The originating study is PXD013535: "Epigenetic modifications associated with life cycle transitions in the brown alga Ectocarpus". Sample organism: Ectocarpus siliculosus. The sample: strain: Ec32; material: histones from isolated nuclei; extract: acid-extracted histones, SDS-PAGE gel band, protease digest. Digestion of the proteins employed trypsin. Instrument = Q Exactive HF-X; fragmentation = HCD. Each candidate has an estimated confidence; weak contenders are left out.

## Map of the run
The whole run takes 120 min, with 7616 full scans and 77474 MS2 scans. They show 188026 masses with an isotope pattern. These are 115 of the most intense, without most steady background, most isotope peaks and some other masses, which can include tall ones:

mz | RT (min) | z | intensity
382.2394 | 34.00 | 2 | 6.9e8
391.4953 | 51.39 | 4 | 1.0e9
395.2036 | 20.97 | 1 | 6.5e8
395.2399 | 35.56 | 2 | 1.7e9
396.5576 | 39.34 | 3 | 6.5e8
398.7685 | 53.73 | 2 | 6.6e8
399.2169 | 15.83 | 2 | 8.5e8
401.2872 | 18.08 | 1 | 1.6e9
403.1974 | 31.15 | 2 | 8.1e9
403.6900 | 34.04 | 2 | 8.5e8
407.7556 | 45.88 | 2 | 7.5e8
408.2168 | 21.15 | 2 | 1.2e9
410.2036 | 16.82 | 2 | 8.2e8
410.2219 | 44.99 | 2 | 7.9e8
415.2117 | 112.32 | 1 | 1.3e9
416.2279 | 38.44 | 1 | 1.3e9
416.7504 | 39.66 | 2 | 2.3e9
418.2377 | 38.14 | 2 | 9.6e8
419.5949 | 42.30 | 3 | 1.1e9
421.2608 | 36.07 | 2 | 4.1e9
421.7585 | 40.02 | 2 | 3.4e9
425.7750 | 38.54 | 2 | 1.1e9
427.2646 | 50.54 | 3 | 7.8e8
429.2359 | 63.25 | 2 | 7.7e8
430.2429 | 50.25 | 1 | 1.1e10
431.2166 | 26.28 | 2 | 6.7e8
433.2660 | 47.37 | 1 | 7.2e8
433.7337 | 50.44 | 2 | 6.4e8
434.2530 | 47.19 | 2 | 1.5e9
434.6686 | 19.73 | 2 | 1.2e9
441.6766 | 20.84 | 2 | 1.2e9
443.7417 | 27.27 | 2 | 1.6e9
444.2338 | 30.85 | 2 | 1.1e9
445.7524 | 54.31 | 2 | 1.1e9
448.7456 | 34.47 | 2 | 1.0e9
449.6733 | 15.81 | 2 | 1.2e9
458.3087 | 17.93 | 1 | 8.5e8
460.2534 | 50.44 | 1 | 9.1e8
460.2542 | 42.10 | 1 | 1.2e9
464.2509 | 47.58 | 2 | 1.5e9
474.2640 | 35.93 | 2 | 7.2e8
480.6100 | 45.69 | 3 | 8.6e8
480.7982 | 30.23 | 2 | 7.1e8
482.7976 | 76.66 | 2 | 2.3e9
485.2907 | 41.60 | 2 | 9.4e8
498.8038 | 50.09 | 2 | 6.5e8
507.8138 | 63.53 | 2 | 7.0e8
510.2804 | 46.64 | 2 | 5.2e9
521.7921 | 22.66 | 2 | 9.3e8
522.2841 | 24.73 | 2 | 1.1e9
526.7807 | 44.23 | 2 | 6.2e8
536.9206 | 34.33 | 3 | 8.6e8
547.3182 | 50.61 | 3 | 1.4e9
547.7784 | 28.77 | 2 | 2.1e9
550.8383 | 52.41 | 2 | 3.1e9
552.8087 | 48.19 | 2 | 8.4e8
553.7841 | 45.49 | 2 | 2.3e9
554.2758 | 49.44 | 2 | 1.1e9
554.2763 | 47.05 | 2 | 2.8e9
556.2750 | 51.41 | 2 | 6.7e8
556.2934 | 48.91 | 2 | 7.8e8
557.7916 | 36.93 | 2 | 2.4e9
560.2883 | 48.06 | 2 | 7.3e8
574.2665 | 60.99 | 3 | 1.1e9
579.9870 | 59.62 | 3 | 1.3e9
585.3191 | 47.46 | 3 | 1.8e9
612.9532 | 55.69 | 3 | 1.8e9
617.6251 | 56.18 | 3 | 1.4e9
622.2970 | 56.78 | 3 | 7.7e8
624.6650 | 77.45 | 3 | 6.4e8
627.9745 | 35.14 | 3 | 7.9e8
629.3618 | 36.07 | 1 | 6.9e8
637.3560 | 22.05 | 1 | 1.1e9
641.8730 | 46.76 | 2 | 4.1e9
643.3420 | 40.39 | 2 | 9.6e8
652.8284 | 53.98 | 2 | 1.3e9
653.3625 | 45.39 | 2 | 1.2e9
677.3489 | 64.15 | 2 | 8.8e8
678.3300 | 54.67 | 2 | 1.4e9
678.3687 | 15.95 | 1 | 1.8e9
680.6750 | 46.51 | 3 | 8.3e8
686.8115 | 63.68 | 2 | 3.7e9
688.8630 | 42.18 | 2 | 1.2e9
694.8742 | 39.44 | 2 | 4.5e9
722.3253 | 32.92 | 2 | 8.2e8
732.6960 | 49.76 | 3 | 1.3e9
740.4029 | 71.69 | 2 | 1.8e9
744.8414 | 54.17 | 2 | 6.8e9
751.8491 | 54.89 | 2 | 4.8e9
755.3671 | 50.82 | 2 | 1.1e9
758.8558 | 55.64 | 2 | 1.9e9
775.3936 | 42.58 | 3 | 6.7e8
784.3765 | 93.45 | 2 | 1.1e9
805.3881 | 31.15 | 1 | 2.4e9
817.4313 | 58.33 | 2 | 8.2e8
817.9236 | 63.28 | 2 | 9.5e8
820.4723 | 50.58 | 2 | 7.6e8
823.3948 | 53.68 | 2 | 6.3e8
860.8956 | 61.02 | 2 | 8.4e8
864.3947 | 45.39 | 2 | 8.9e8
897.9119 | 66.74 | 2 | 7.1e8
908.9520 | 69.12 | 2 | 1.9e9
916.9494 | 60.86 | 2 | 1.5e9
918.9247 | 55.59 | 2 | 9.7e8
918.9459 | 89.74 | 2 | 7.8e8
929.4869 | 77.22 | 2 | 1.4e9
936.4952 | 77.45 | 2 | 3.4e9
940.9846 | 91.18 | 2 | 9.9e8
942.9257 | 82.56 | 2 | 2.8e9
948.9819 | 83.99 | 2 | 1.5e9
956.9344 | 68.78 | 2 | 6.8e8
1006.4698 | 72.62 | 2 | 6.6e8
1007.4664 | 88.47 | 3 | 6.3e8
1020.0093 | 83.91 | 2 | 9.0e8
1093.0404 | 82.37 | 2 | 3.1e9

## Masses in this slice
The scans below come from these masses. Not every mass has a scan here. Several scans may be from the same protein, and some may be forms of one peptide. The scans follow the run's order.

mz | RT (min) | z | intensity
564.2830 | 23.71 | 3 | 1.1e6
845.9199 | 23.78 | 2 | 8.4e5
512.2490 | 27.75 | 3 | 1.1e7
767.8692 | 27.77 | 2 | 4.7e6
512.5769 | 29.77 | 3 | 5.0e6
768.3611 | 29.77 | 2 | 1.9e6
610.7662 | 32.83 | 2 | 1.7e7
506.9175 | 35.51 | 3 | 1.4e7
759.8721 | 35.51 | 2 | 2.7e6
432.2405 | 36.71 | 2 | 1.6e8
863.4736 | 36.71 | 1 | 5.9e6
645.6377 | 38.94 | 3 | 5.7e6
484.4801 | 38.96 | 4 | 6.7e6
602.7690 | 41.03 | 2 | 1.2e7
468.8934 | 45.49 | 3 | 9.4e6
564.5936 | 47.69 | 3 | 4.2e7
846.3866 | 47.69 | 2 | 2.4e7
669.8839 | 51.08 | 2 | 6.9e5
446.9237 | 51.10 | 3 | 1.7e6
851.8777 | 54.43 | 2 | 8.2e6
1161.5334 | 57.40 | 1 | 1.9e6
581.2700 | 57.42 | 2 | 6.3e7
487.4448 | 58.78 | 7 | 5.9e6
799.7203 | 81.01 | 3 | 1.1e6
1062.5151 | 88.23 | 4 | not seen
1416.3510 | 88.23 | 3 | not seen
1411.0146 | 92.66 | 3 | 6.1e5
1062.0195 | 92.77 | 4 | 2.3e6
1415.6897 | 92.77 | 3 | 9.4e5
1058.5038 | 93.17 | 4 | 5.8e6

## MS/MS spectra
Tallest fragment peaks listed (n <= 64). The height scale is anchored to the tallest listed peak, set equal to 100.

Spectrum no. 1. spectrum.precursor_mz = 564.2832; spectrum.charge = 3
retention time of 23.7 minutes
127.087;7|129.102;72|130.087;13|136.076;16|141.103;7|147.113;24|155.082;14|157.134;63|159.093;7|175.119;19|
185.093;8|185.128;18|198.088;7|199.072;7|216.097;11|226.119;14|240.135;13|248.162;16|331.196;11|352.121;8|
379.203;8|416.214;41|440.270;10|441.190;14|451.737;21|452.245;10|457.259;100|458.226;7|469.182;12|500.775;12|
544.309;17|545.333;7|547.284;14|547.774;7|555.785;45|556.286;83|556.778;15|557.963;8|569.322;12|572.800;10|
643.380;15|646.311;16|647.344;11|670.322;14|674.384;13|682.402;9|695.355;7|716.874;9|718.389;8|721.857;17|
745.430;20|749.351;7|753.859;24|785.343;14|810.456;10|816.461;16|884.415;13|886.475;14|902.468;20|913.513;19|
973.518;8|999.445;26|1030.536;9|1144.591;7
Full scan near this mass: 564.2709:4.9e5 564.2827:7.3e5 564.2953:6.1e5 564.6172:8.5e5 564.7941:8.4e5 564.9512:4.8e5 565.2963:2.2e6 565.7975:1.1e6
Peak labels: 175.119 -> y1 +R | 440.270 -> y3 +HK | 569.322 -> y4 +E | 682.402 -> y5 +I | 810.456 -> y6 +Q | 973.518 -> y7 +Y | 1030.536 -> y8 +G | 1144.591 -> y9 +N | 572.800 -> y9^2+ | 646.311 -> y10^2+ +M[+15.9949] | 753.859 -> y12^2+ +SQ | 185.128 -> b2 +AI | 721.857 -> y12-64^2+ | 157.134 -> a2 | 136.076 -> imm. Y
Proposed sequence: AISQM[+15.9949]NGYQIEHKR (0.99)
Probably mixed in: QNGWVKPGDK, charge 2, m/z 564.79; its peaks: 147.113 -> y1 | 416.214 -> y4 | 544.309 -> y5 | 643.380 -> y6 | 886.475 -> y8

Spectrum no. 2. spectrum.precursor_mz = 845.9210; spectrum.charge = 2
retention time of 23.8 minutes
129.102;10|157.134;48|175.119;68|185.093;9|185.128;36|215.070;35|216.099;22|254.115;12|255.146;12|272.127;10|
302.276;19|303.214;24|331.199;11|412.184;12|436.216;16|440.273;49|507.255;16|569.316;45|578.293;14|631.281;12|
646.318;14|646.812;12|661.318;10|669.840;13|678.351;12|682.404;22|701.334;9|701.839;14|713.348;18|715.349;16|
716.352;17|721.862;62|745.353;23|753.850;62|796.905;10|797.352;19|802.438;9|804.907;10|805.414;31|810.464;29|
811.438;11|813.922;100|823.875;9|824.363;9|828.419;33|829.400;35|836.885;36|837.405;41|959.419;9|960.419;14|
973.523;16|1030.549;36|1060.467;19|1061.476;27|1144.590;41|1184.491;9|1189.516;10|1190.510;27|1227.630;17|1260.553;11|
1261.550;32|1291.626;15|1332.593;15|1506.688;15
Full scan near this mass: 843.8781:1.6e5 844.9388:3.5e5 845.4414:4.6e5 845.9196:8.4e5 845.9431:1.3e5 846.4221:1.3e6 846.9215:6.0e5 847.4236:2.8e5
Same neutral mass as scan 1, in a different charge state and at about the same time. Shared peaks include that scan's y4, y5, y6, y7, y8, y9, y10^2+ and y12^2+.
Peak labels: 175.119 -> y1 +R | 303.214 -> y2 +K | 440.273 -> y3 +H | 569.316 -> y4 +E | 682.404 -> y5 +I | 810.464 -> y6 +Q | 973.523 -> y7 +Y | 1030.549 -> y8 +G | 1144.590 -> y9 +N | 1291.626 -> y10 +M[+15.9949] | 646.318 -> y10^2+ | 753.850 -> y12^2+ +SQ | 185.128 -> b2 +AI | 507.255 -> y8-17^2+ | 1227.630 -> y10-64 | 701.334 -> y11-18^2+ | 701.839 -> y11-17^2+ | 721.862 -> y12-64^2+ | 745.353 -> y12-17^2+ | 157.134 -> a2 | 813.922 -> precursor-64^2+ | 837.405 -> precursor-17^2+ | 216.099 -> int SQ
Proposed sequence: AISQM[+15.9949]NGYQIEHKR (0.99)

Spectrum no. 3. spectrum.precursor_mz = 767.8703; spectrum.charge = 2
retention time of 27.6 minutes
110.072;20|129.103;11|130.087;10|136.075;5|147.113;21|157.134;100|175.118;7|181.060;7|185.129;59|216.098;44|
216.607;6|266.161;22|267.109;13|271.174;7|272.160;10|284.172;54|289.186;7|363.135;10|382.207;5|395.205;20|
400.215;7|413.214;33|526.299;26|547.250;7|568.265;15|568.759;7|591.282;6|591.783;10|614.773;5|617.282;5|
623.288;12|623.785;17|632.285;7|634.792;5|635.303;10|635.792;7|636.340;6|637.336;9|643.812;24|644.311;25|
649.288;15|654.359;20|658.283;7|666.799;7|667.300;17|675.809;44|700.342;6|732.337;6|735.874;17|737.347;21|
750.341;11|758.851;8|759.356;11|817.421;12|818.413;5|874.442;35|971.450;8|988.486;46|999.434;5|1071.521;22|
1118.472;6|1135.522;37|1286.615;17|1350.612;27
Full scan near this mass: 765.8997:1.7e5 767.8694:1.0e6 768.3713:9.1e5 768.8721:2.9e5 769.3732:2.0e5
Against scan 2, this peptide measures about 156.10 Da lighter. The peaks in common include that scan's b2. Moved by the same mass: that scan's y2 to 147.113 (y1 here), y3 to 284.172 (y2 here), y4 to 413.214 (y3 here), y5 to 526.299 (y4 here), y6 to 654.359 (y5 here).
Peak labels: 147.113 -> y1 +K | 284.172 -> y2 +H | 413.214 -> y3 +E | 526.299 -> y4 +I | 654.359 -> y5 +Q | 817.421 -> y6 +Y | 874.442 -> y7 +G | 988.486 -> y8 +N | 1135.522 -> y9 +M[+15.9949] | 568.265 -> y9^2+ | 1350.612 -> y11 +SQ | 675.809 -> y11^2+ | 185.129 -> b2 +AI | 272.160 -> b3 +S | 400.215 -> b4 +Q | 547.250 -> b5 +M[+15.9949] | 129.103 -> y1-18 | 130.087 -> y1-17 | 266.161 -> y2-18 | 395.205 -> y3-18 | 636.340 -> y5-18 | 637.336 -> y5-17 | 971.450 -> y8-17 | 1071.521 -> y9-64 | 623.288 -> y10-18^2+ | 623.785 -> y10-17^2+ | 1286.615 -> y11-64 | 643.812 -> y11-64^2+ | 666.799 -> y11-18^2+ | 667.300 -> y11-17^2+ | 382.207 -> b4-18 | 157.134 -> a2 | 735.874 -> precursor-64^2+ | 759.356 -> precursor-17^2+ | 216.098 -> int SQ | 267.109 -> int EH | 363.135 -> int SQM[+15.9949] | 110.072 -> imm. H | 136.075 -> imm. Y | 644.311 -> y11-64^2+ M+1
Proposed sequence: AISQM[+15.9949]NGYQIEHK (0.99)

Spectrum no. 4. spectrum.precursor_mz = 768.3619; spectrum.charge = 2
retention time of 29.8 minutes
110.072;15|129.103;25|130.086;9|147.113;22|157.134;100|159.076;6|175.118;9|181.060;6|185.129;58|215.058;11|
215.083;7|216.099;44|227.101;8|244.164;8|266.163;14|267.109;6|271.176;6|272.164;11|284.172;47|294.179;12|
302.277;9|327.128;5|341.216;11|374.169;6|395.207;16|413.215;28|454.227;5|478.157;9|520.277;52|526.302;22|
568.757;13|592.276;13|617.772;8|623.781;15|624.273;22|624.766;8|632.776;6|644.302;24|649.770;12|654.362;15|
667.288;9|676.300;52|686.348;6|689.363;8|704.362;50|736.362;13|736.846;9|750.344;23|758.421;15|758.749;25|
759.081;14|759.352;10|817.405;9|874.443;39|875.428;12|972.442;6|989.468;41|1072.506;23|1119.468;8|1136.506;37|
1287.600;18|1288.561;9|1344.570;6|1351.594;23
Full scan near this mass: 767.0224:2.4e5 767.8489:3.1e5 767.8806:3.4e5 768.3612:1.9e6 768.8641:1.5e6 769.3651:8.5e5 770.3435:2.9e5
Against scan 3, the neutral mass is about 0.98 Da heavier. Recurring here: that scan's b2, b3, y1, y2, y3, y4, y5 and y7. Moved by the same mass, divided by the ion's charge: scan 3's y8 to 989.468, y9 to 1136.506, y9^2+ to 568.757, y11 to 1351.594, y11^2+ to 676.300.
Peak labels: 147.113 -> y1 +K | 284.172 -> y2 +H | 413.215 -> y3 +E | 526.302 -> y4 +I | 654.362 -> y5 +Q | 874.443 -> y7 +GY | 989.468 -> y8 +N[+0.9840] | 1136.506 -> y9 +M[+15.9949] | 568.757 -> y9^2+ | 1351.594 -> y11 +SQ | 676.300 -> y11^2+ | 185.129 -> b2 +AI | 272.164 -> b3 +S | 129.103 -> y1-18 | 130.086 -> y1-17 | 266.163 -> y2-18 | 395.207 -> y3-18 | 972.442 -> y8-17 | 1072.506 -> y9-64 | 1119.468 -> y9-17 | 623.781 -> y10-18^2+ | 624.273 -> y10-17^2+ | 1287.600 -> y11-64 | 644.302 -> y11-64^2+ | 157.134 -> a2 | 244.164 -> a3 | 736.362 -> precursor-64^2+ | 759.352 -> precursor-18^2+ | 216.099 -> int SQ | 267.109 -> int EH | 110.072 -> imm. H
Proposed sequence: AISQM[+15.9949]N[+0.9840]GYQIEHK (0.95)

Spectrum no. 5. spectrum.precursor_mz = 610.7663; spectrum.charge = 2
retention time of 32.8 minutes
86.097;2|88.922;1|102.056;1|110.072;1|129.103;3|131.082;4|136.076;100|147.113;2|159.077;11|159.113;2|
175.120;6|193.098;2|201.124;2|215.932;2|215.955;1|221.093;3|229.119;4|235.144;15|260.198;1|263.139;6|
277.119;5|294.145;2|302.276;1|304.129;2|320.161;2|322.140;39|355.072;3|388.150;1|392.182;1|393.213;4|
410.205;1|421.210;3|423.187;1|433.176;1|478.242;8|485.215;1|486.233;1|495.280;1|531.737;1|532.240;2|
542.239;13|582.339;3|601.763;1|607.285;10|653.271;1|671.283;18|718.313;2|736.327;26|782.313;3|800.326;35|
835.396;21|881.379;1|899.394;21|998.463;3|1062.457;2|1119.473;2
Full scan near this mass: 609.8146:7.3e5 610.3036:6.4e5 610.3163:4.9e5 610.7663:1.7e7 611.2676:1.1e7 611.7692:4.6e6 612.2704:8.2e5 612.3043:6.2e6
Peak labels: 175.120 -> y1 +R | 485.215 -> y3 +YM[+15.9949] | 542.239 -> y4 +G | 671.283 -> y5 +E | 800.326 -> y6 +E | 1062.457 -> y8 +YV | 531.737 -> y8^2+ | 1119.473 -> y9 +G | 159.077 -> b2 +TG | 322.140 -> b3 +Y | 421.210 -> b4 +V | 478.242 -> y4-64 | 607.285 -> y5-64 | 653.271 -> y5-18 | 736.327 -> y6-64 | 782.313 -> y6-18 | 835.396 -> y7-64 | 998.463 -> y8-64 | 304.129 -> b3-18 | 532.240 -> b5-18 | 718.313 -> b7-18 | 881.379 -> b8-18 | 131.082 -> a2 | 294.145 -> a3 | 393.213 -> a4 | 601.763 -> precursor-18^2+ | 193.098 -> int GY-28 | 201.124 -> int VE-28 | 221.093 -> int GY | 229.119 -> int VE | 235.144 -> int YV-28 | 263.139 -> int YV | 320.161 -> int GYV | 392.182 -> int YVE | 102.056 -> imm. E | 136.076 -> imm. Y
Proposed sequence: TGYVEEGYM[+15.9949]R (0.99)

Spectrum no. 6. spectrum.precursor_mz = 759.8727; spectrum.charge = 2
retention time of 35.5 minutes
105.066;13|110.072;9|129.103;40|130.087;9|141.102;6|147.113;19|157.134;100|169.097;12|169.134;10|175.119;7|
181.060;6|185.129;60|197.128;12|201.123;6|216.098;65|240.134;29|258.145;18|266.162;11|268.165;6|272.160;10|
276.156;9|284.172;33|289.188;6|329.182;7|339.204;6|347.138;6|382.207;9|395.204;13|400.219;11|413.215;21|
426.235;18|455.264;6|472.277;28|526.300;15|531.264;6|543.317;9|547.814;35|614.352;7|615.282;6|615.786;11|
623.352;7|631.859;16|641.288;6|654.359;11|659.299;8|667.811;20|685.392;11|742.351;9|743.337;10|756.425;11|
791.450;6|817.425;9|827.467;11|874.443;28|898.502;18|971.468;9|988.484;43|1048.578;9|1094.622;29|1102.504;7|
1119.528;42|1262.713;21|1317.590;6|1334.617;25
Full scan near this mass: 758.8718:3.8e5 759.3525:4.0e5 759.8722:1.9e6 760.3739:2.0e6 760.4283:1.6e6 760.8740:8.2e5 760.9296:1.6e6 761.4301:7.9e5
Relative to scan 3, this peptide measures about 16.00 Da lighter. Recurring here: scan 3's y1, y2, y3, y4, y5, y6, y7 and y8. Shifted by that mass, divided by the ion's charge: that scan's b5 to 531.264, y9 to 1119.528, y11 to 1334.617, y11^2+ to 667.811.
Peak labels: 147.113 -> y1 +K | 284.172 -> y2 +H | 413.215 -> y3 +E | 526.300 -> y4 +I | 654.359 -> y5 +Q | 817.425 -> y6 +Y | 874.443 -> y7 +G | 988.484 -> y8 +N | 1119.528 -> y9 +M | 1334.617 -> y11 +SQ | 667.811 -> y11^2+ | 185.129 -> b2 +AI | 272.160 -> b3 +S | 400.219 -> b4 +Q | 531.264 -> b5 +M | 129.103 -> y1-18 | 130.087 -> y1-17 | 266.162 -> y2-18 | 395.204 -> y3-18 | 971.468 -> y8-17 | 1102.504 -> y9-17 | 615.786 -> y10-17^2+ | 1317.590 -> y11-17 | 659.299 -> y11-17^2+ | 382.207 -> b4-18 | 157.134 -> a2 | 201.123 -> int IS | 216.098 -> int SQ | 329.182 -> int ISQ | 347.138 -> int SQM | 110.072 -> imm. H
Proposed sequence: AISQMNGYQIEHK (0.99)
Probably mixed in: KEPAPVAAAAAAPVEK, charge 2, m/z 760.43; its peaks: 258.145 -> b2 | 276.156 -> y2 | 426.235 -> b4 | 472.277 -> y4 | 543.317 -> y5 | 614.352 -> y6 | 685.392 -> y7 | 756.425 -> y8 | 827.467 -> y9 | 898.502 -> y10 | 1048.578 -> b12 | 1094.622 -> y12 | 1262.713 -> y14

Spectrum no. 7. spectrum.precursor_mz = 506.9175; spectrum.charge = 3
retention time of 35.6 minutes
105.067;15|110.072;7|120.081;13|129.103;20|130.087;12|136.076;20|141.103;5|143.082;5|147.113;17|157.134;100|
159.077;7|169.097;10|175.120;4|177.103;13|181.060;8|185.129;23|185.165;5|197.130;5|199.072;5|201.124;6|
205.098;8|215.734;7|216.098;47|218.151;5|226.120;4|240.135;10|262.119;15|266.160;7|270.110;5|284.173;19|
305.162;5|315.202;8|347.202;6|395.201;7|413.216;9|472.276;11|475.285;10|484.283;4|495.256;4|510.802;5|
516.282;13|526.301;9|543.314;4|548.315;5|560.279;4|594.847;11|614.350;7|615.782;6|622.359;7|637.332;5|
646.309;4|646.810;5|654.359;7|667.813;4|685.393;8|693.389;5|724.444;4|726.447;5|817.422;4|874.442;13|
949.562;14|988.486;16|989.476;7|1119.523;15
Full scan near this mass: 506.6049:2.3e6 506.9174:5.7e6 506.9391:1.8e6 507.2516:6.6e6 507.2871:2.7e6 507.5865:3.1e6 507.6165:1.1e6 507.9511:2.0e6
Same neutral mass as scan 6, in a different charge state and at about the same time. The peaks in common include that scan's y3, y4, y5, y6, y7, y8, y9 and y11^2+.
Peak labels: 147.113 -> y1 +K | 284.173 -> y2 +H | 413.216 -> y3 +E | 526.301 -> y4 +I | 654.359 -> y5 +Q | 817.422 -> y6 +Y | 874.442 -> y7 +G | 988.486 -> y8 +N | 1119.523 -> y9 +M | 667.813 -> y11^2+ +SQ | 185.129 -> b2 +AI | 129.103 -> y1-18 | 130.087 -> y1-17 | 266.160 -> y2-18 | 395.201 -> y3-18 | 637.332 -> y5-17 | 615.782 -> y10-17^2+ | 157.134 -> a2 | 201.124 -> int IS | 216.098 -> int SQ | 110.072 -> imm. H | 136.076 -> imm. Y
Proposed sequence: AISQMNGYQIEHK (0.99)
Probably mixed in: KEPAPVAAAAAAPVEK, charge 3, m/z 507.29; its peaks: 472.276 -> y4 | 543.314 -> y5 | 614.350 -> y6 | 622.359 -> b6 | 685.393 -> y7

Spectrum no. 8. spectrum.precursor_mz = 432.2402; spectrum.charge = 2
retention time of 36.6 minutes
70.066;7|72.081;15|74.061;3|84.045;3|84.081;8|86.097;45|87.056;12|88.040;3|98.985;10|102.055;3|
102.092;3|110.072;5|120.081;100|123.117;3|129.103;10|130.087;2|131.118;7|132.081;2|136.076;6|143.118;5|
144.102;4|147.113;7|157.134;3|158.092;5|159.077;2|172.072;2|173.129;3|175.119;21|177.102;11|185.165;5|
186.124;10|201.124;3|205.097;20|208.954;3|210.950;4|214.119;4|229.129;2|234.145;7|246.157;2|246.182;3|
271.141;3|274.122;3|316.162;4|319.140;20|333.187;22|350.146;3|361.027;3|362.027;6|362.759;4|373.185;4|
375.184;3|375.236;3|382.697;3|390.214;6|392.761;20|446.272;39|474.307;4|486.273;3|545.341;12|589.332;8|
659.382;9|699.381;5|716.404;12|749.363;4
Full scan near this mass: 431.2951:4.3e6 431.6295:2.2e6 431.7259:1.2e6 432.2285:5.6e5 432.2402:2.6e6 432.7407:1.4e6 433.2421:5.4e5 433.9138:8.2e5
Peak labels: 175.119 -> y1 +R | 246.157 -> y2 +A | 333.187 -> y3 +S | 446.272 -> y4 +I | 545.341 -> y5 +V | 659.382 -> y6 +N | 716.404 -> y7 +G | 205.097 -> b2 +FG | 319.140 -> b3 +N | 158.092 -> y1-17 | 229.129 -> y2-17 | 316.162 -> y3-17 | 699.381 -> y7-17 | 177.102 -> a2 | 159.077 -> int SA | 172.072 -> int GN | 173.129 -> int IS-28 | 186.124 -> int NV-28 | 201.124 -> int IS | 214.119 -> int NV | 271.141 -> int GNV | 72.081 -> imm. V | 86.097 -> imm. L/I | 87.056 -> imm. N | 120.081 -> imm. F
Proposed sequence: FGNVISAR (0.99)
Probably mixed in: LC[+57.0215]DVSLR, charge 2, m/z 431.73; its peaks: 274.122 -> b2 | 375.236 -> y3 | 474.307 -> y4 | 589.332 -> y5 | 749.363 -> y6

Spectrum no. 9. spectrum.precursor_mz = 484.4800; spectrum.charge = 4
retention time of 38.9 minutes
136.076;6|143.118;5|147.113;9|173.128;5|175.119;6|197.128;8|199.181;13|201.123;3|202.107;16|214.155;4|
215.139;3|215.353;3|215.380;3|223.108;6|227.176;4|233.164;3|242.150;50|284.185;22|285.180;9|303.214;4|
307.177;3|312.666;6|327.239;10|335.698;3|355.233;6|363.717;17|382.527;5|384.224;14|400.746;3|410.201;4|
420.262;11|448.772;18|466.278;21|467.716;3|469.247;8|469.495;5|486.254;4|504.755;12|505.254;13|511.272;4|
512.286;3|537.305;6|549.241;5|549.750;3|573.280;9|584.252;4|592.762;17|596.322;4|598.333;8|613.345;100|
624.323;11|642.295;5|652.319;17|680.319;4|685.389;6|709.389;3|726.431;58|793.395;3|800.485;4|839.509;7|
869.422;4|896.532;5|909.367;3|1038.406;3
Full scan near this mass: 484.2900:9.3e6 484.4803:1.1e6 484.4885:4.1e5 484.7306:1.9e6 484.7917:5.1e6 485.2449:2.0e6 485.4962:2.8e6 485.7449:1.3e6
Peak labels: 147.113 -> y1 +K | 410.201 -> y7^2+ | 467.716 -> y8^2+ +D | 592.762 -> y10^2+ +SY | 642.295 -> y11^2+ +V | 505.254 -> b5 | 652.319 -> b6 +F | 584.252 -> y10-17^2+ | 549.750 -> b10-18^2+ | 624.323 -> a6 | 136.076 -> imm. Y
Proposed sequence: SRGFGFVSYDNRDSAEK (0.90)
Probably mixed in: AGLIFYRK, charge 2, m/z 484.29; its peaks: 242.150 -> b3 | 303.214 -> y2 | 355.233 -> b4 | 466.278 -> y3 | 613.345 -> y4 | 726.431 -> y5 | 839.509 -> y6 | 896.532 -> y7

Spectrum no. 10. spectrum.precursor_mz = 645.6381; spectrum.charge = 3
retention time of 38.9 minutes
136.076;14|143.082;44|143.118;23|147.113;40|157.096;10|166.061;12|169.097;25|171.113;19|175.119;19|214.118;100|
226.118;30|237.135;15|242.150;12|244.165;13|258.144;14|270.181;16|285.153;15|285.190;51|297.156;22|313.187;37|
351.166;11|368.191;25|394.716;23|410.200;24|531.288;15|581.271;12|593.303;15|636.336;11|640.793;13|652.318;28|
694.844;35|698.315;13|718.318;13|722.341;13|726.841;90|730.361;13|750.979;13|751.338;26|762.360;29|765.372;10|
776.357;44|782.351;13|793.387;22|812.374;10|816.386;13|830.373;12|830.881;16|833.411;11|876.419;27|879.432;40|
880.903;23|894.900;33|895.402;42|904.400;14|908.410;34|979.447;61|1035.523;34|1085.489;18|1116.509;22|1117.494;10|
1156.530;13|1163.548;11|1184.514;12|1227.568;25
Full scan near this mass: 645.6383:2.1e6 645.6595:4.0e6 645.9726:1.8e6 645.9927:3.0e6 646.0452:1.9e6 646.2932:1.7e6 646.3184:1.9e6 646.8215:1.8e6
Same neutral mass as scan 9, in a different charge state and at about the same time. Shared peaks include that scan's b6, y1 and y7^2+.
Peak labels: 147.113 -> y1 +K | 410.200 -> y7^2+ | 1184.514 -> y10 +SYD | 652.318 -> b6 | 1116.509 -> b10 | 751.338 -> b13^2+ +NRD | 830.373 -> b15^2+ +SA | 894.900 -> b16^2+ +E | 258.144 -> y2-18 | 136.076 -> imm. Y | 830.881 -> b15^2+ M+1 | 895.402 -> b16^2+ M+1
Proposed sequence: SRGFGFVSYDNRDSAEK (0.90)

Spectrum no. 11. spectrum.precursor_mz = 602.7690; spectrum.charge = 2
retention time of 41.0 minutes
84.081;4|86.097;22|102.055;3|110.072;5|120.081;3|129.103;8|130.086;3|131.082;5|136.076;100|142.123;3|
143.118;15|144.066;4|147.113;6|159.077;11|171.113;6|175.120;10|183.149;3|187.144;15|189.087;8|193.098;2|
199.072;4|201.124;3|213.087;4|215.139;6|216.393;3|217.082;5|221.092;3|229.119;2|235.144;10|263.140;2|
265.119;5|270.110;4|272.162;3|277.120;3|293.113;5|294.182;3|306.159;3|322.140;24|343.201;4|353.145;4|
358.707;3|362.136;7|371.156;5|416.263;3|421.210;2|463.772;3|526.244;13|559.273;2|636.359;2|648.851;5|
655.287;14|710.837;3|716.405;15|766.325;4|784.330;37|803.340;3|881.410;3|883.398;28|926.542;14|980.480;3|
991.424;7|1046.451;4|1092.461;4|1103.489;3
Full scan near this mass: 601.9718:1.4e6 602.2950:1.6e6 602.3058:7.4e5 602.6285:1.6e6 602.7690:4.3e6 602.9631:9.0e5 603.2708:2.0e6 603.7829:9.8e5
Relative to scan 5, the neutral mass is about 15.99 Da lighter. Shared peaks include that scan's b2, b3, b4 and y1. Moved by the same mass: scan 5's y4 to 526.244, y5 to 655.287, y6 to 784.330, y8 to 1046.451, y9 to 1103.489.
Peak labels: 175.120 -> y1 +R | 306.159 -> y2 +M | 526.244 -> y4 +GY | 655.287 -> y5 +E | 784.330 -> y6 +E | 883.398 -> y7 +V | 1046.451 -> y8 +Y | 1103.489 -> y9 +G | 159.077 -> b2 +TG | 322.140 -> b3 +Y | 421.210 -> b4 +V | 766.325 -> y6-18 | 131.082 -> a2 | 193.098 -> int GY-28 | 201.124 -> int VE-28 | 221.092 -> int GY | 229.119 -> int VE | 235.144 -> int YV-28 | 263.140 -> int YV | 102.055 -> imm. E | 136.076 -> imm. Y
Proposed sequence: TGYVEEGYMR (0.99)

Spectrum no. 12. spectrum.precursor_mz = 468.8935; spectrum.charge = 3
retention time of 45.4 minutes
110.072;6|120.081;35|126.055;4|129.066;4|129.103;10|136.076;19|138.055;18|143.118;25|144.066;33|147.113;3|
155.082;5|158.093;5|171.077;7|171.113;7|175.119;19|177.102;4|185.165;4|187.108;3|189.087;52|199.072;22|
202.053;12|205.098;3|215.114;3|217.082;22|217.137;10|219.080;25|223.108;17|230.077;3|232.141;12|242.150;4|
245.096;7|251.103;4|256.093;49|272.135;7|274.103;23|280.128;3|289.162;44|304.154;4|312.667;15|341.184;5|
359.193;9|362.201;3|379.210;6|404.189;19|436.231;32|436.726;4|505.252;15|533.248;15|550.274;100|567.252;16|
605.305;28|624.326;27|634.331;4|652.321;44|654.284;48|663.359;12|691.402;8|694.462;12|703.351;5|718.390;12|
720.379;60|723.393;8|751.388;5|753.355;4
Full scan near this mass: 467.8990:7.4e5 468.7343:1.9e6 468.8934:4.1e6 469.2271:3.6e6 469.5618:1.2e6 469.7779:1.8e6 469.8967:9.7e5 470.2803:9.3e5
Peak labels: 175.119 -> y1 +R | 289.162 -> y2 +N | 404.189 -> y3 +D | 567.252 -> y4 +Y | 654.284 -> y5 +S | 753.355 -> y6 +V | 505.252 -> b5 | 652.321 -> b6 +F | 751.388 -> b7 +V | 158.093 -> y1-17 | 272.135 -> y2-17 | 624.326 -> a6 | 723.393 -> a7 | 120.081 -> imm. F | 136.076 -> imm. Y
Proposed sequence: SRGFGFVSYDNR (0.99)

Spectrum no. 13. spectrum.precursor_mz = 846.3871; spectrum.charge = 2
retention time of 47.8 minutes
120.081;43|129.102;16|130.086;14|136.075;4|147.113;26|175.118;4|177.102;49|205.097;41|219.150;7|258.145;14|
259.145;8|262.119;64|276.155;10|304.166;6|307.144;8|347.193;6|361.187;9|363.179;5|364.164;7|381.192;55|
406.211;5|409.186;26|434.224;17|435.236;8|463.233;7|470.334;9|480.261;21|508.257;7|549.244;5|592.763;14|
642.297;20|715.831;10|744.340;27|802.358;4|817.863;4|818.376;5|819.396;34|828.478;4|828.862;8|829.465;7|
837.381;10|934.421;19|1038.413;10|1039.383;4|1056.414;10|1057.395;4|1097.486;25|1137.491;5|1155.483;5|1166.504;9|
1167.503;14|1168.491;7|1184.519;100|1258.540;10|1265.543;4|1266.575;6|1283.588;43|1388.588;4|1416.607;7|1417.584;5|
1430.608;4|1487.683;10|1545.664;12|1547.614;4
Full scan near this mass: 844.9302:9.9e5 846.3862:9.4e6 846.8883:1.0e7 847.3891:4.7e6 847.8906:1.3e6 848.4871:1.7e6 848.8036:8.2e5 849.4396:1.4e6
Relative to scan 9, the neutral mass is about 243.13 Da lighter. The peaks in common include scan 9's y1, y10^2+ and y11^2+. Shifted by that mass: scan 9's b5 to 262.119 (b3 here), b6 to 409.186 (b4 here).
Peak labels: 147.113 -> y1 +K | 276.155 -> y2 +E | 347.193 -> y3 +A | 434.224 -> y4 +S | 819.396 -> y7 +NRD | 934.421 -> y8 +D | 1097.486 -> y9 +Y | 1184.519 -> y10 +S | 592.763 -> y10^2+ | 1283.588 -> y11 +V | 642.297 -> y11^2+ | 715.831 -> y12^2+ +F | 1487.683 -> y13 +G | 744.340 -> y13^2+ | 205.097 -> b2 +GF | 262.119 -> b3 +G | 409.186 -> b4 +F | 508.257 -> b5 +V | 1258.540 -> b11 | 1416.607 -> b13 +SA | 1545.664 -> b14 +E | 129.102 -> y1-18 | 130.086 -> y1-17 | 258.145 -> y2-18 | 1166.504 -> y10-18 | 177.102 -> a2 | 381.192 -> a4 | 480.261 -> a5 | 837.381 -> precursor-18^2+ | 304.166 -> int GFV | 549.244 -> int YDNR | 120.081 -> imm. F | 136.075 -> imm. Y
Proposed sequence: GFGFVSYDNRDSAEK (0.99)

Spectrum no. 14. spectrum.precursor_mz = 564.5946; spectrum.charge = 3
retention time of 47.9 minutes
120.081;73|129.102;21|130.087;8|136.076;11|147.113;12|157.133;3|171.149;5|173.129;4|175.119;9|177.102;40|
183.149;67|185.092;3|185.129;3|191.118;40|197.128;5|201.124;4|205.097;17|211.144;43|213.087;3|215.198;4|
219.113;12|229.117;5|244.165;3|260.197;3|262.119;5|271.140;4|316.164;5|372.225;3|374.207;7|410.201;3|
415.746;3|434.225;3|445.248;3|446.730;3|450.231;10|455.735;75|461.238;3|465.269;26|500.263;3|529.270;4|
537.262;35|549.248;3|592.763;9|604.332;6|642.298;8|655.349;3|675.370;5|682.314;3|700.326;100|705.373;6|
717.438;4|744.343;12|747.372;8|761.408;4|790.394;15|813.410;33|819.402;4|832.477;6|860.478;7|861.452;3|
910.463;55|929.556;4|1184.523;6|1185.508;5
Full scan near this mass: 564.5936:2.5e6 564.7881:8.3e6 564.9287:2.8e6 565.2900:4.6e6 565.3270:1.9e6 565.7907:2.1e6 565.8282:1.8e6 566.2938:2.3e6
The same neutral mass as scan 13, in a different charge state and at about the same time. The peaks in common include scan 13's b3, y1, y4, y7, y10, y10^2+, y11^2+ and y13^2+.
Peak labels: 147.113 -> y1 +K | 434.225 -> y4 +SAE | 549.248 -> y5 +D | 819.402 -> y7 +NR | 410.201 -> y7^2+ | 1184.523 -> y10 +SYD | 592.763 -> y10^2+ | 642.298 -> y11^2+ +V | 744.343 -> y13^2+ +GF | 205.097 -> b2 +GF | 262.119 -> b3 +G | 129.102 -> y1-18 | 130.087 -> y1-17 | 177.102 -> a2 | 120.081 -> imm. F | 136.076 -> imm. Y
Proposed sequence: GFGFVSYDNRDSAEK (0.99)

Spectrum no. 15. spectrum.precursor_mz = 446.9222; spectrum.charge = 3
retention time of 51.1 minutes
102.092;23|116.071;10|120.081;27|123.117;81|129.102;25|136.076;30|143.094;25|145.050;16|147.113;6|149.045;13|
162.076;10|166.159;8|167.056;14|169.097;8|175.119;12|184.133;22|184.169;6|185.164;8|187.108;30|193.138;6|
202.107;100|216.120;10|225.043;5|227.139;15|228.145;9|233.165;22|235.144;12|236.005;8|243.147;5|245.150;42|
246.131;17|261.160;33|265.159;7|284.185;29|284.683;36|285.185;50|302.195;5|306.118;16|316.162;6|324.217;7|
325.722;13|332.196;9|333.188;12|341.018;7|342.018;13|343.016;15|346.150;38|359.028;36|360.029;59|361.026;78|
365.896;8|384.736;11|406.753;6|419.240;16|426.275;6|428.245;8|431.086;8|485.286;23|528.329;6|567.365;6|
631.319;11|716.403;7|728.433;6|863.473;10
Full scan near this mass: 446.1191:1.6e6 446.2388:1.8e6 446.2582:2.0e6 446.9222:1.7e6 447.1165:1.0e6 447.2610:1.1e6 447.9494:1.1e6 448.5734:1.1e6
Against scan 8, this peptide measures about 475.28 Da heavier. The peaks in common include that scan's y1, y3 and y7.
Peak labels: 175.119 -> y1 +R | 333.188 -> y3 +SA | 716.403 -> y7 | 863.473 -> y8 +F | 261.160 -> b2 +LF | 228.145 -> y2-18 | 316.162 -> y3-17 | 243.147 -> b2-18 | 233.165 -> a2 | 120.081 -> imm. F
Proposed sequence: LFSKFGNVISAR (0.90)

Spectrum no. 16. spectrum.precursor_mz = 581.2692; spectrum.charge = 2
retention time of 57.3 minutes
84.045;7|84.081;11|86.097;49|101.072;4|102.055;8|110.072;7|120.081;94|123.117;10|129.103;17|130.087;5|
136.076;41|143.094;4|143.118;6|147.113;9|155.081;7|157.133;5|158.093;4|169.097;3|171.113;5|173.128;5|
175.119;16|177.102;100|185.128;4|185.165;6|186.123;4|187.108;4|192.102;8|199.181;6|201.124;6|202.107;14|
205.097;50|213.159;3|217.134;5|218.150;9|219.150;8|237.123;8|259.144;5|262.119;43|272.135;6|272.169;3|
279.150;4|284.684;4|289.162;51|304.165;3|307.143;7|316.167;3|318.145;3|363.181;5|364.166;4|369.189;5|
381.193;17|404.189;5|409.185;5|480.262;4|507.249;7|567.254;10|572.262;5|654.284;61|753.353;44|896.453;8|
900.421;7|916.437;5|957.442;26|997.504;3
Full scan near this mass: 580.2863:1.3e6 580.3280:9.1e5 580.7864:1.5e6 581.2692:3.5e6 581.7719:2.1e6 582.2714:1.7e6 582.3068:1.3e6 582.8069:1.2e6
Against scan 12, the neutral mass is about 243.13 Da lighter. The peaks in common include scan 12's y1, y2, y3, y4, y5 and y6. Moved by the same mass: that scan's b5 to 262.119 (b3 here), b6 to 409.185 (b4 here).
Peak labels: 175.119 -> y1 +R | 289.162 -> y2 +N | 404.189 -> y3 +D | 567.254 -> y4 +Y | 654.284 -> y5 +S | 753.353 -> y6 +V | 900.421 -> y7 +F | 957.442 -> y8 +G | 205.097 -> b2 +GF | 262.119 -> b3 +G | 409.185 -> b4 +F | 158.093 -> y1-17 | 272.135 -> y2-17 | 177.102 -> a2 | 381.193 -> a4 | 572.262 -> precursor-18^2+ | 169.097 -> int VS-18 | 187.108 -> int VS | 304.165 -> int GFV | 120.081 -> imm. F | 136.076 -> imm. Y
Proposed sequence: GFGFVSYDNR (0.99)

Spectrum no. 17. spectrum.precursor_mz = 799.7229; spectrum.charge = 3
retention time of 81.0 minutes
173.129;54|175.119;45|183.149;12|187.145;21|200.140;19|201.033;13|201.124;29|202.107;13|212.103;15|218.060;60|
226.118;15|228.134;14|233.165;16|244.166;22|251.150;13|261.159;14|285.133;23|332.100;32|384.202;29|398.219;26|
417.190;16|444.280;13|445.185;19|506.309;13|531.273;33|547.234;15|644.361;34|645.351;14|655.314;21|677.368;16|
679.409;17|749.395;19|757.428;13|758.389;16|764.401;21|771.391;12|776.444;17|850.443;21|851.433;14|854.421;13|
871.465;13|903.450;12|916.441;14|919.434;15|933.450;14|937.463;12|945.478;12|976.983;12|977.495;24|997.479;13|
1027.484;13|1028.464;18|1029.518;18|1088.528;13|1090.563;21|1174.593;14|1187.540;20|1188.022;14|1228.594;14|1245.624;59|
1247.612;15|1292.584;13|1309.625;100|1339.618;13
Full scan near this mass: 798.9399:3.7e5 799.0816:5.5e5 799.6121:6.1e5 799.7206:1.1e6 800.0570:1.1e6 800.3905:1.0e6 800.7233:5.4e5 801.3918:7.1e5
Peak labels: 175.119 -> y1 +R | 506.309 -> y4 +ALF | 749.395 -> y6 +NE | 850.443 -> y7 +T | 997.479 -> y8 +M[+15.9949] | 1309.625 -> y11 +PNT | 655.314 -> y11^2+ | 903.450 -> y15^2+ | 976.983 -> y16^2+ +F | 1090.563 -> y18^2+ +NL | 218.060 -> b2 +GC[+57.0215] | 332.100 -> b3 +N | 445.185 -> b4 +L | 1088.528 -> b9 | 1245.624 -> y11-64 | 1292.584 -> y11-17 | 771.391 -> y13-18^2+ | 417.190 -> a4 | 384.202 -> int VFH | 398.219 -> int FHI | 531.273 -> int FVFH
Proposed sequence: GC[+57.0215]NLFVFHIPNTM[+15.9949]TNEALFR (0.99)

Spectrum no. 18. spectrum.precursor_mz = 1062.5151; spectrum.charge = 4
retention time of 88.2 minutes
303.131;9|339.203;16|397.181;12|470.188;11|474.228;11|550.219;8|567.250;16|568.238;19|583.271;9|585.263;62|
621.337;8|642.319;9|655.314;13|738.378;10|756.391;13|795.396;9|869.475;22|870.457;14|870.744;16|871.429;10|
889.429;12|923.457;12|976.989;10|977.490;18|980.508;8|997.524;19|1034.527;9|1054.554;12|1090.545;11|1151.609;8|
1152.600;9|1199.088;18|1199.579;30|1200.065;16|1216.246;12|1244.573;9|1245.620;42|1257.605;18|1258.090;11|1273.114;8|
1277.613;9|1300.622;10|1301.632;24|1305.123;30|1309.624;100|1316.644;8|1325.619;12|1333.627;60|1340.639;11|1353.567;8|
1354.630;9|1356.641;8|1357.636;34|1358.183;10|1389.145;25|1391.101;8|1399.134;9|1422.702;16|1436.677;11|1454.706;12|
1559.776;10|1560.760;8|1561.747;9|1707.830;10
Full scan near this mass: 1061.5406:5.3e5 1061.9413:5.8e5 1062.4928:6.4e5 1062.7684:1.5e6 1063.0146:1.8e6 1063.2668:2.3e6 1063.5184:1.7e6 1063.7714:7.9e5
Relative to scan 17, this peptide measures about 1849.88 Da heavier. The peaks in common include that scan's y11, y11^2+, y16^2+ and y18^2+.
Peak labels: 1309.624 -> y11 | 655.314 -> y11^2+ | 1422.702 -> y12 +I | 1559.776 -> y13 +H | 976.989 -> y16^2+ +FVF | 1090.545 -> y18^2+ +NL | 1199.088 -> y20^2+ +GC[+57.0215] | 1305.123 -> y22^2+ +PD | 1333.627 -> y23^2+ +G | 889.429 -> y23^3+ | 1561.747 -> y27^2+ | 303.131 -> b3 +STN | 585.263 -> b6 +PGQ | 795.396 -> b8 +PI | 923.457 -> b9 +Q | 1340.639 -> b13 | 1034.527 -> y9-64 | 1245.620 -> y11-64 | 1273.114 -> y22-64^2+ | 1301.632 -> y23-64^2+ | 1389.145 -> y24-17^2+ | 567.250 -> b6-18 | 568.238 -> b6-17 | 339.203 -> int QPI | 397.181 -> int NPGQ | 621.337 -> int PGQPIQ | 977.490 -> y16^2+ M+1
Proposed sequence: STNPGQPIQTTTNLQGPDGC[+57.0215]NLFVFHIPNTM[+15.9949]TNEALFR (0.90)

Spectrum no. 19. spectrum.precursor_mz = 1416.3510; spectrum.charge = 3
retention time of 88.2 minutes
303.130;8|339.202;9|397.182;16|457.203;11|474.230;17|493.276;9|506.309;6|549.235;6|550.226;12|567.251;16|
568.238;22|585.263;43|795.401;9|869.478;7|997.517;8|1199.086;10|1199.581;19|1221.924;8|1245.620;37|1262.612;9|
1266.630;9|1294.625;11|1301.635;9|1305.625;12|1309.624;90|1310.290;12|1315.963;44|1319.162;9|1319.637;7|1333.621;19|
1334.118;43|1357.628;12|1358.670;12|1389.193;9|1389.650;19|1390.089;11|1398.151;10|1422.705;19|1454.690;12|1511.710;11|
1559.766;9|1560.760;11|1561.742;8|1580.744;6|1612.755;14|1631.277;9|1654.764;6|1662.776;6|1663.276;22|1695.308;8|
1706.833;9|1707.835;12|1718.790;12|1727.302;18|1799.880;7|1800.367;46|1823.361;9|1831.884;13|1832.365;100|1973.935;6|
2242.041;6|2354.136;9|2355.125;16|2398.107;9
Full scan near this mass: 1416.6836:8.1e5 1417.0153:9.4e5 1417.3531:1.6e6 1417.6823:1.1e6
The same neutral mass as scan 18, at another charge and at about the same time. The peaks in common include scan 18's b6, b8, y11, y12, y13, y20^2+, y23^2+ and y27^2+.
Peak labels: 506.309 -> y4 | 1309.624 -> y11 | 1422.705 -> y12 +I | 1559.766 -> y13 +H | 1706.833 -> y14 +F | 1199.086 -> y20^2+ | 1333.621 -> y23^2+ +GPD | 1561.742 -> y27^2+ | 1662.776 -> y29^2+ +TT | 1831.884 -> y32^2+ +PIQ | 303.130 -> b3 +STN | 457.203 -> b5 +PG | 585.263 -> b6 +Q | 795.401 -> b8 +PI | 1245.620 -> y11-64 | 1301.635 -> y23-64^2+ | 1823.361 -> y32-17^2+ | 567.251 -> b6-18 | 568.238 -> b6-17 | 339.202 -> int QPI | 397.182 -> int NPGQ | 493.276 -> int PGQPI | 1199.581 -> y20^2+ M+1 | 1334.118 -> y23^2+ M+1 | 1560.760 -> y13 M+1 | 1663.276 -> y29^2+ M+1 | 1707.835 -> y14 M+1
Proposed sequence: STNPGQPIQTTTNLQGPDGC[+57.0215]NLFVFHIPNTM[+15.9949]TNEALFR (0.90)

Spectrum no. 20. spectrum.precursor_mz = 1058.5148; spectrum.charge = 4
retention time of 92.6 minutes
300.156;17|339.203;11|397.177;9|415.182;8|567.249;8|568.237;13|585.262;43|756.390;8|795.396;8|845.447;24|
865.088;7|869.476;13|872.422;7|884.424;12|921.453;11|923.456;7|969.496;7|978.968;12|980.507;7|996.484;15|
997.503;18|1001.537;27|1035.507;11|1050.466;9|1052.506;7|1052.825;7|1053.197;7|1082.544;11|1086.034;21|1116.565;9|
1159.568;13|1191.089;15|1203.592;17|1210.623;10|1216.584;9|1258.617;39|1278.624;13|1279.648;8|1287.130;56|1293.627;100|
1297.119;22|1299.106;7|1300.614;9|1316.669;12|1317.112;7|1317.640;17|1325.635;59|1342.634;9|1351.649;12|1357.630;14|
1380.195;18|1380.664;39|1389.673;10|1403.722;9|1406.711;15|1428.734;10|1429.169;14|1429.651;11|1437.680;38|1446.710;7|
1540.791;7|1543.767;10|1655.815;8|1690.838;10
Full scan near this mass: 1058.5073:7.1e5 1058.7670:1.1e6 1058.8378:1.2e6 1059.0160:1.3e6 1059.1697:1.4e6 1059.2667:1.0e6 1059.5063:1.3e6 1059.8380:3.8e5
Relative to scan 19, this peptide measures about 16.00 Da lighter. The peaks in common include that scan's b6 and b8. Shifted by that mass, divided by the ion's charge: that scan's y11 to 1293.627, y12 to 1406.711, y13 to 1543.767, y14 to 1690.838, y20^2+ to 1191.089.
Peak labels: 1082.544 -> y9 | 1293.627 -> y11 +PN | 1406.711 -> y12 +I | 1543.767 -> y13 +H | 1690.838 -> y14 +F | 1191.089 -> y20^2+ | 1297.119 -> y22^2+ +PD | 865.088 -> y22^3+ | 1325.635 -> y23^2+ +G | 1389.673 -> y24^2+ +Q | 585.262 -> b6 | 795.396 -> b8 +PI | 923.456 -> b9 +Q | 1317.112 -> y23-17^2+ | 1380.664 -> y24-18^2+ | 1437.680 -> y25-17^2+ | 567.249 -> b6-18 | 568.237 -> b6-17 | 339.203 -> int QPI
Proposed sequence: STNPGQPIQTTTNLQGPDGC[+57.0215]NLFVFHIPNTMTNEALFR (0.90)
Probably mixed in: DALNGEGPTFTIDVSDHSLSDGVGSLNLEGR, charge 3, m/z 1058.17; its peaks: 300.156 -> b3 | 845.447 -> y8 | 1001.537 -> y10 | 1116.565 -> y11 | 1203.592 -> y12 | 1216.584 -> b12 | 1403.722 -> y14

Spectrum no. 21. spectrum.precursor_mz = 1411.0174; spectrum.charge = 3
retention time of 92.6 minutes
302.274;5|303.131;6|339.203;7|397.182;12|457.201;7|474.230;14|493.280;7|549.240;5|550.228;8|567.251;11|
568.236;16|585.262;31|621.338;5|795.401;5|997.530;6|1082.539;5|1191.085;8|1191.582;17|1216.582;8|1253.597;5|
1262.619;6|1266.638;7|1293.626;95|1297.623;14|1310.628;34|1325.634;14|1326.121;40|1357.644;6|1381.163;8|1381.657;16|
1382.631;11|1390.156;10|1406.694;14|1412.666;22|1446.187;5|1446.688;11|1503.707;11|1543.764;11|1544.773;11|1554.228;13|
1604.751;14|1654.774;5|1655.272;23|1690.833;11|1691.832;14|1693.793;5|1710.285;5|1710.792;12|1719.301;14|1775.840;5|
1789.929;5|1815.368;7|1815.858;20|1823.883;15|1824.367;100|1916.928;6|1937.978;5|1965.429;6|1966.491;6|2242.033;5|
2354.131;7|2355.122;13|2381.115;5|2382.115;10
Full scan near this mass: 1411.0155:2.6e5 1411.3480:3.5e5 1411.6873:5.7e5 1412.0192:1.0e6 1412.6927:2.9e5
The same neutral mass as scan 20, in a different charge state and at about the same time. Recurring here: scan 20's b8, y9, y11, y12, y13, y14, y20^2+ and y23^2+.
Peak labels: 1082.539 -> y9 | 1293.626 -> y11 +PN | 1406.694 -> y12 +I | 1543.764 -> y13 +H | 1690.833 -> y14 +F | 1789.929 -> y15 +V | 2381.115 -> y20 | 1191.085 -> y20^2+ | 1325.634 -> y23^2+ +GPD | 1446.187 -> y25^2+ +LQ | 1654.774 -> y29^2+ | 1823.883 -> y32^2+ +PIQ | 303.131 -> b3 +STN | 457.201 -> b5 +PG | 585.262 -> b6 +Q | 795.401 -> b8 +PI | 1381.163 -> y24-17^2+ | 1710.285 -> y30-17^2+ | 1815.368 -> y32-17^2+ | 567.251 -> b6-18 | 568.236 -> b6-17 | 339.203 -> int QPI | 397.182 -> int NPGQ | 621.338 -> int PGQPIQ | 1191.582 -> y20^2+ M+1 | 1381.657 -> y24-17^2+ M+1 | 1446.688 -> y25^2+ M+1 | 1544.773 -> y13 M+1 | 1691.832 -> y14 M+1 | 1710.792 -> y30-17^2+ M+1 | 1815.858 -> y32-17^2+ M+1 | 2382.115 -> y20 M+1
Proposed sequence: STNPGQPIQTTTNLQGPDGC[+57.0215]NLFVFHIPNTMTNEALFR (0.90)

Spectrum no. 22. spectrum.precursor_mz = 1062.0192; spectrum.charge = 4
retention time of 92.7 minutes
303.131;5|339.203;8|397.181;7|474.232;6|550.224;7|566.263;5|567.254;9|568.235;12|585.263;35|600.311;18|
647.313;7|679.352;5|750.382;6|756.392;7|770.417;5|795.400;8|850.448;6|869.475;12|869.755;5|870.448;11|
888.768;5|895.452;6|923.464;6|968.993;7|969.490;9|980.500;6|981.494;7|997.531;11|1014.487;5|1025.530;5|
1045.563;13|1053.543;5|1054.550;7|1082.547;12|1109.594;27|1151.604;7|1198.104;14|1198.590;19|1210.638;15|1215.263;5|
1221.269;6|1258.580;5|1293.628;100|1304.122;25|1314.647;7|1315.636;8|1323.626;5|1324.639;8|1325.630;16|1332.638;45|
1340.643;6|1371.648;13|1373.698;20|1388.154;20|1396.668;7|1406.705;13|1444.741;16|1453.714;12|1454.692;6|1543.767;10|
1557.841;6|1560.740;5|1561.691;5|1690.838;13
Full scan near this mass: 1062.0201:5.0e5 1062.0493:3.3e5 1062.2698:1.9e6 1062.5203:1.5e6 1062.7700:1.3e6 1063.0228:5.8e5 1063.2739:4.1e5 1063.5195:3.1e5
Relative to scan 21, this peptide measures about 14.02 Da heavier. Recurring here: that scan's b3, b6, b8, y9, y11, y12, y13 and y14. Shifted by that mass, divided by the ion's charge: scan 21's y20^2+ to 1198.104, y23^2+ to 1332.638.
Peak labels: 850.448 -> y7 | 981.494 -> y8 +M | 1082.547 -> y9 +T | 1293.628 -> y11 +PN | 647.313 -> y11^2+ | 1406.705 -> y12 +I | 1543.767 -> y13 +H | 1690.838 -> y14 +F | 895.452 -> y15^2+ +V | 968.993 -> y16^2+ +F | 1025.530 -> y17^2+ +L | 1198.104 -> y20^2+ +GC[+71.0371]N | 1304.122 -> y22^2+ +PD | 869.755 -> y22^3+ | 1332.638 -> y23^2+ +G | 888.768 -> y23^3+ | 1396.668 -> y24^2+ +Q | 1560.740 -> y27^2+ +TNL | 303.131 -> b3 +STN | 585.263 -> b6 +PGQ | 795.400 -> b8 +PI | 923.464 -> b9 +Q | 1340.643 -> b13 | 1453.714 -> b14 +L | 1388.154 -> y24-17^2+ | 567.254 -> b6-18 | 568.235 -> b6-17 | 1323.626 -> b13-17 | 339.203 -> int QPI | 397.181 -> int NPGQ | 969.490 -> y16^2+ M+1 | 1324.639 -> b13-17 M+1
Proposed sequence: STNPGQPIQTTTNLQGPDGC[+71.0371]NLFVFHIPNTMTNEALFR (0.70); or anything else (0.30)

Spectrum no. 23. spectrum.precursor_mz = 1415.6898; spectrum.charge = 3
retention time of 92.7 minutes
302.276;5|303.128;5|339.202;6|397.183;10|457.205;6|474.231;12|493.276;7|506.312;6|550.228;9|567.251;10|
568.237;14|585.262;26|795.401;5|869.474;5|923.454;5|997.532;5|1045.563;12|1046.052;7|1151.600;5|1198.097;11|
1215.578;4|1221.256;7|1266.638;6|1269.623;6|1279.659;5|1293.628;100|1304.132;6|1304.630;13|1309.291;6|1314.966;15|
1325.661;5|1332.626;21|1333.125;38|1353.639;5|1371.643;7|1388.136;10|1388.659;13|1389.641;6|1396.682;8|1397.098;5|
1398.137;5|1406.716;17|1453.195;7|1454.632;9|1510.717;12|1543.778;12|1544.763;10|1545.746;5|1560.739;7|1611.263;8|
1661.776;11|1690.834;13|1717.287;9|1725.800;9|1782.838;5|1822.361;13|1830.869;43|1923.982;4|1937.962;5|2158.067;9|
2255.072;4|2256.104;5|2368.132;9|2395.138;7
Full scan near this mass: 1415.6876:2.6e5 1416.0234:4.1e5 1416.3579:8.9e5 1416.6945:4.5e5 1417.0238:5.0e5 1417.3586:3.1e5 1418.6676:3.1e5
Peak labels: 506.312 -> y4 | 1293.628 -> y11 | 1406.716 -> y12 +I | 1543.778 -> y13 +H | 1690.834 -> y14 +F | 2395.138 -> y20 | 1198.097 -> y20^2+ | 1304.132 -> y22^2+ +PD | 1332.626 -> y23^2+ +G | 1396.682 -> y24^2+ +Q | 1453.195 -> y25^2+ +L | 1560.739 -> y27^2+ +TN | 1611.263 -> y28^2+ +T | 1661.776 -> y29^2+ +T | 1725.800 -> y30^2+ +Q | 1830.869 -> y32^2+ +PI | 303.128 -> b3 +STN | 457.205 -> b5 +PG | 585.262 -> b6 +Q | 795.401 -> b8 +PI | 923.454 -> b9 +Q | 1388.136 -> y24-17^2+ | 1717.287 -> y30-17^2+ | 1822.361 -> y32-17^2+ | 567.251 -> b6-18 | 568.237 -> b6-17 | 339.202 -> int QPI | 397.183 -> int NPGQ | 493.276 -> int PGQPI | 1304.630 -> y22^2+ M+1 | 1333.125 -> y23^2+ M+1
Proposed sequence: STNPGQPIQTTTNLQGPDGC[+71.0371]NLFVFHIPNTMTNEALFR (0.35); or anything else (0.65)

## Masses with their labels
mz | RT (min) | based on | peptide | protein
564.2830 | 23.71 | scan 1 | AISQM[+15.9949]NGYQIEHKR | RRM domain-containing protein (D7G6S0)
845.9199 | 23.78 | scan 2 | AISQM[+15.9949]NGYQIEHKR | RRM domain-containing protein (D7G6S0)
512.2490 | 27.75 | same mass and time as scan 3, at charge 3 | AISQM[+15.9949]NGYQIEHK | RRM domain-containing protein (D7G6S0)
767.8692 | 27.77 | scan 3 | AISQM[+15.9949]NGYQIEHK | RRM domain-containing protein (D7G6S0)
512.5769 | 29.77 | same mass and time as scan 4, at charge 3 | AISQM[+15.9949]N[+0.9840]GYQIEHK | RRM domain-containing protein (D7G6S0)
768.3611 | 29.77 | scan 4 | AISQM[+15.9949]N[+0.9840]GYQIEHK | RRM domain-containing protein (D7G6S0)
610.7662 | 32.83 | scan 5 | TGYVEEGYM[+15.9949]R | RRM domain-containing protein (D7G6S0)
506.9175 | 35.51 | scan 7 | AISQMNGYQIEHK | RRM domain-containing protein (D7G6S0)
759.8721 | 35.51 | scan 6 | AISQMNGYQIEHK | RRM domain-containing protein (D7G6S0)
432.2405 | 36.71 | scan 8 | FGNVISAR | RRM domain-containing protein (D7G6S0)
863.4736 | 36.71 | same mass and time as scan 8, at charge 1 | FGNVISAR | RRM domain-containing protein (D7G6S0)
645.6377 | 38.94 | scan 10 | SRGFGFVSYDNRDSAEK | RRM domain-containing protein (D7G6S0)
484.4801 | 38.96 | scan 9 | SRGFGFVSYDNRDSAEK | RRM domain-containing protein (D7G6S0)
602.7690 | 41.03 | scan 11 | TGYVEEGYMR | RRM domain-containing protein (D7G6S0)
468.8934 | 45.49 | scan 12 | SRGFGFVSYDNR | RRM domain-containing protein (D7G6S0)
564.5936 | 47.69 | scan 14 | GFGFVSYDNRDSAEK | RRM domain-containing protein (D7G6S0)
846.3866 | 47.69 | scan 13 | GFGFVSYDNRDSAEK | RRM domain-containing protein (D7G6S0)
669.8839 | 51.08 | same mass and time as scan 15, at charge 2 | LFSKFGNVISAR | RRM domain-containing protein (D7G6S0)
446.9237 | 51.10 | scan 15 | LFSKFGNVISAR | RRM domain-containing protein (D7G6S0)
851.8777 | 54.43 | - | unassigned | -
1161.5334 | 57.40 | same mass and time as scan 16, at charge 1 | GFGFVSYDNR | RRM domain-containing protein (D7G6S0)
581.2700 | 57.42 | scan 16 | GFGFVSYDNR | RRM domain-containing protein (D7G6S0)
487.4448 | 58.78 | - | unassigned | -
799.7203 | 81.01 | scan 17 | GC[+57.0215]NLFVFHIPNTM[+15.9949]TNEALFR | RRM domain-containing protein (D7G6S0)
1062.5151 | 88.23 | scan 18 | STNPGQPIQTTTNLQGPDGC[+57.0215]NLFVFHIPNTM[+15.9949]TNEALFR | RRM domain-containing protein (D7G6S0)
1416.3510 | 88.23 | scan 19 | STNPGQPIQTTTNLQGPDGC[+57.0215]NLFVFHIPNTM[+15.9949]TNEALFR | RRM domain-containing protein (D7G6S0)
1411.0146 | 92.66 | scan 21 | STNPGQPIQTTTNLQGPDGC[+57.0215]NLFVFHIPNTMTNEALFR | RRM domain-containing protein (D7G6S0)
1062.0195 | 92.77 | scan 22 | STNPGQPIQTTTNLQGPDGC[+71.0371]NLFVFHIPNTMTNEALFR (uncertain) | RRM domain-containing protein (D7G6S0), if the peptide is right
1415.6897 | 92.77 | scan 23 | STNPGQPIQTTTNLQGPDGC[+71.0371]NLFVFHIPNTMTNEALFR (only a guess) | RRM domain-containing protein (D7G6S0), if the peptide is right
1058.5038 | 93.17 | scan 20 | STNPGQPIQTTTNLQGPDGC[+57.0215]NLFVFHIPNTMTNEALFR | RRM domain-containing protein (D7G6S0)

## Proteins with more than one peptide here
- Scans 1, 2, 3, 4, 5, 6, 7, 8, 9, 10, 11, 12, 13, 14, 15, 16, 17, 18, 19, 20 and 21: 11 peptides of RRM domain-containing protein (Esi_0079_0044, D7G6S0). These scans cover residues 33-42, 142-191 and 201-231 of its 473 residues. Scans 22 and 23 may belong here too.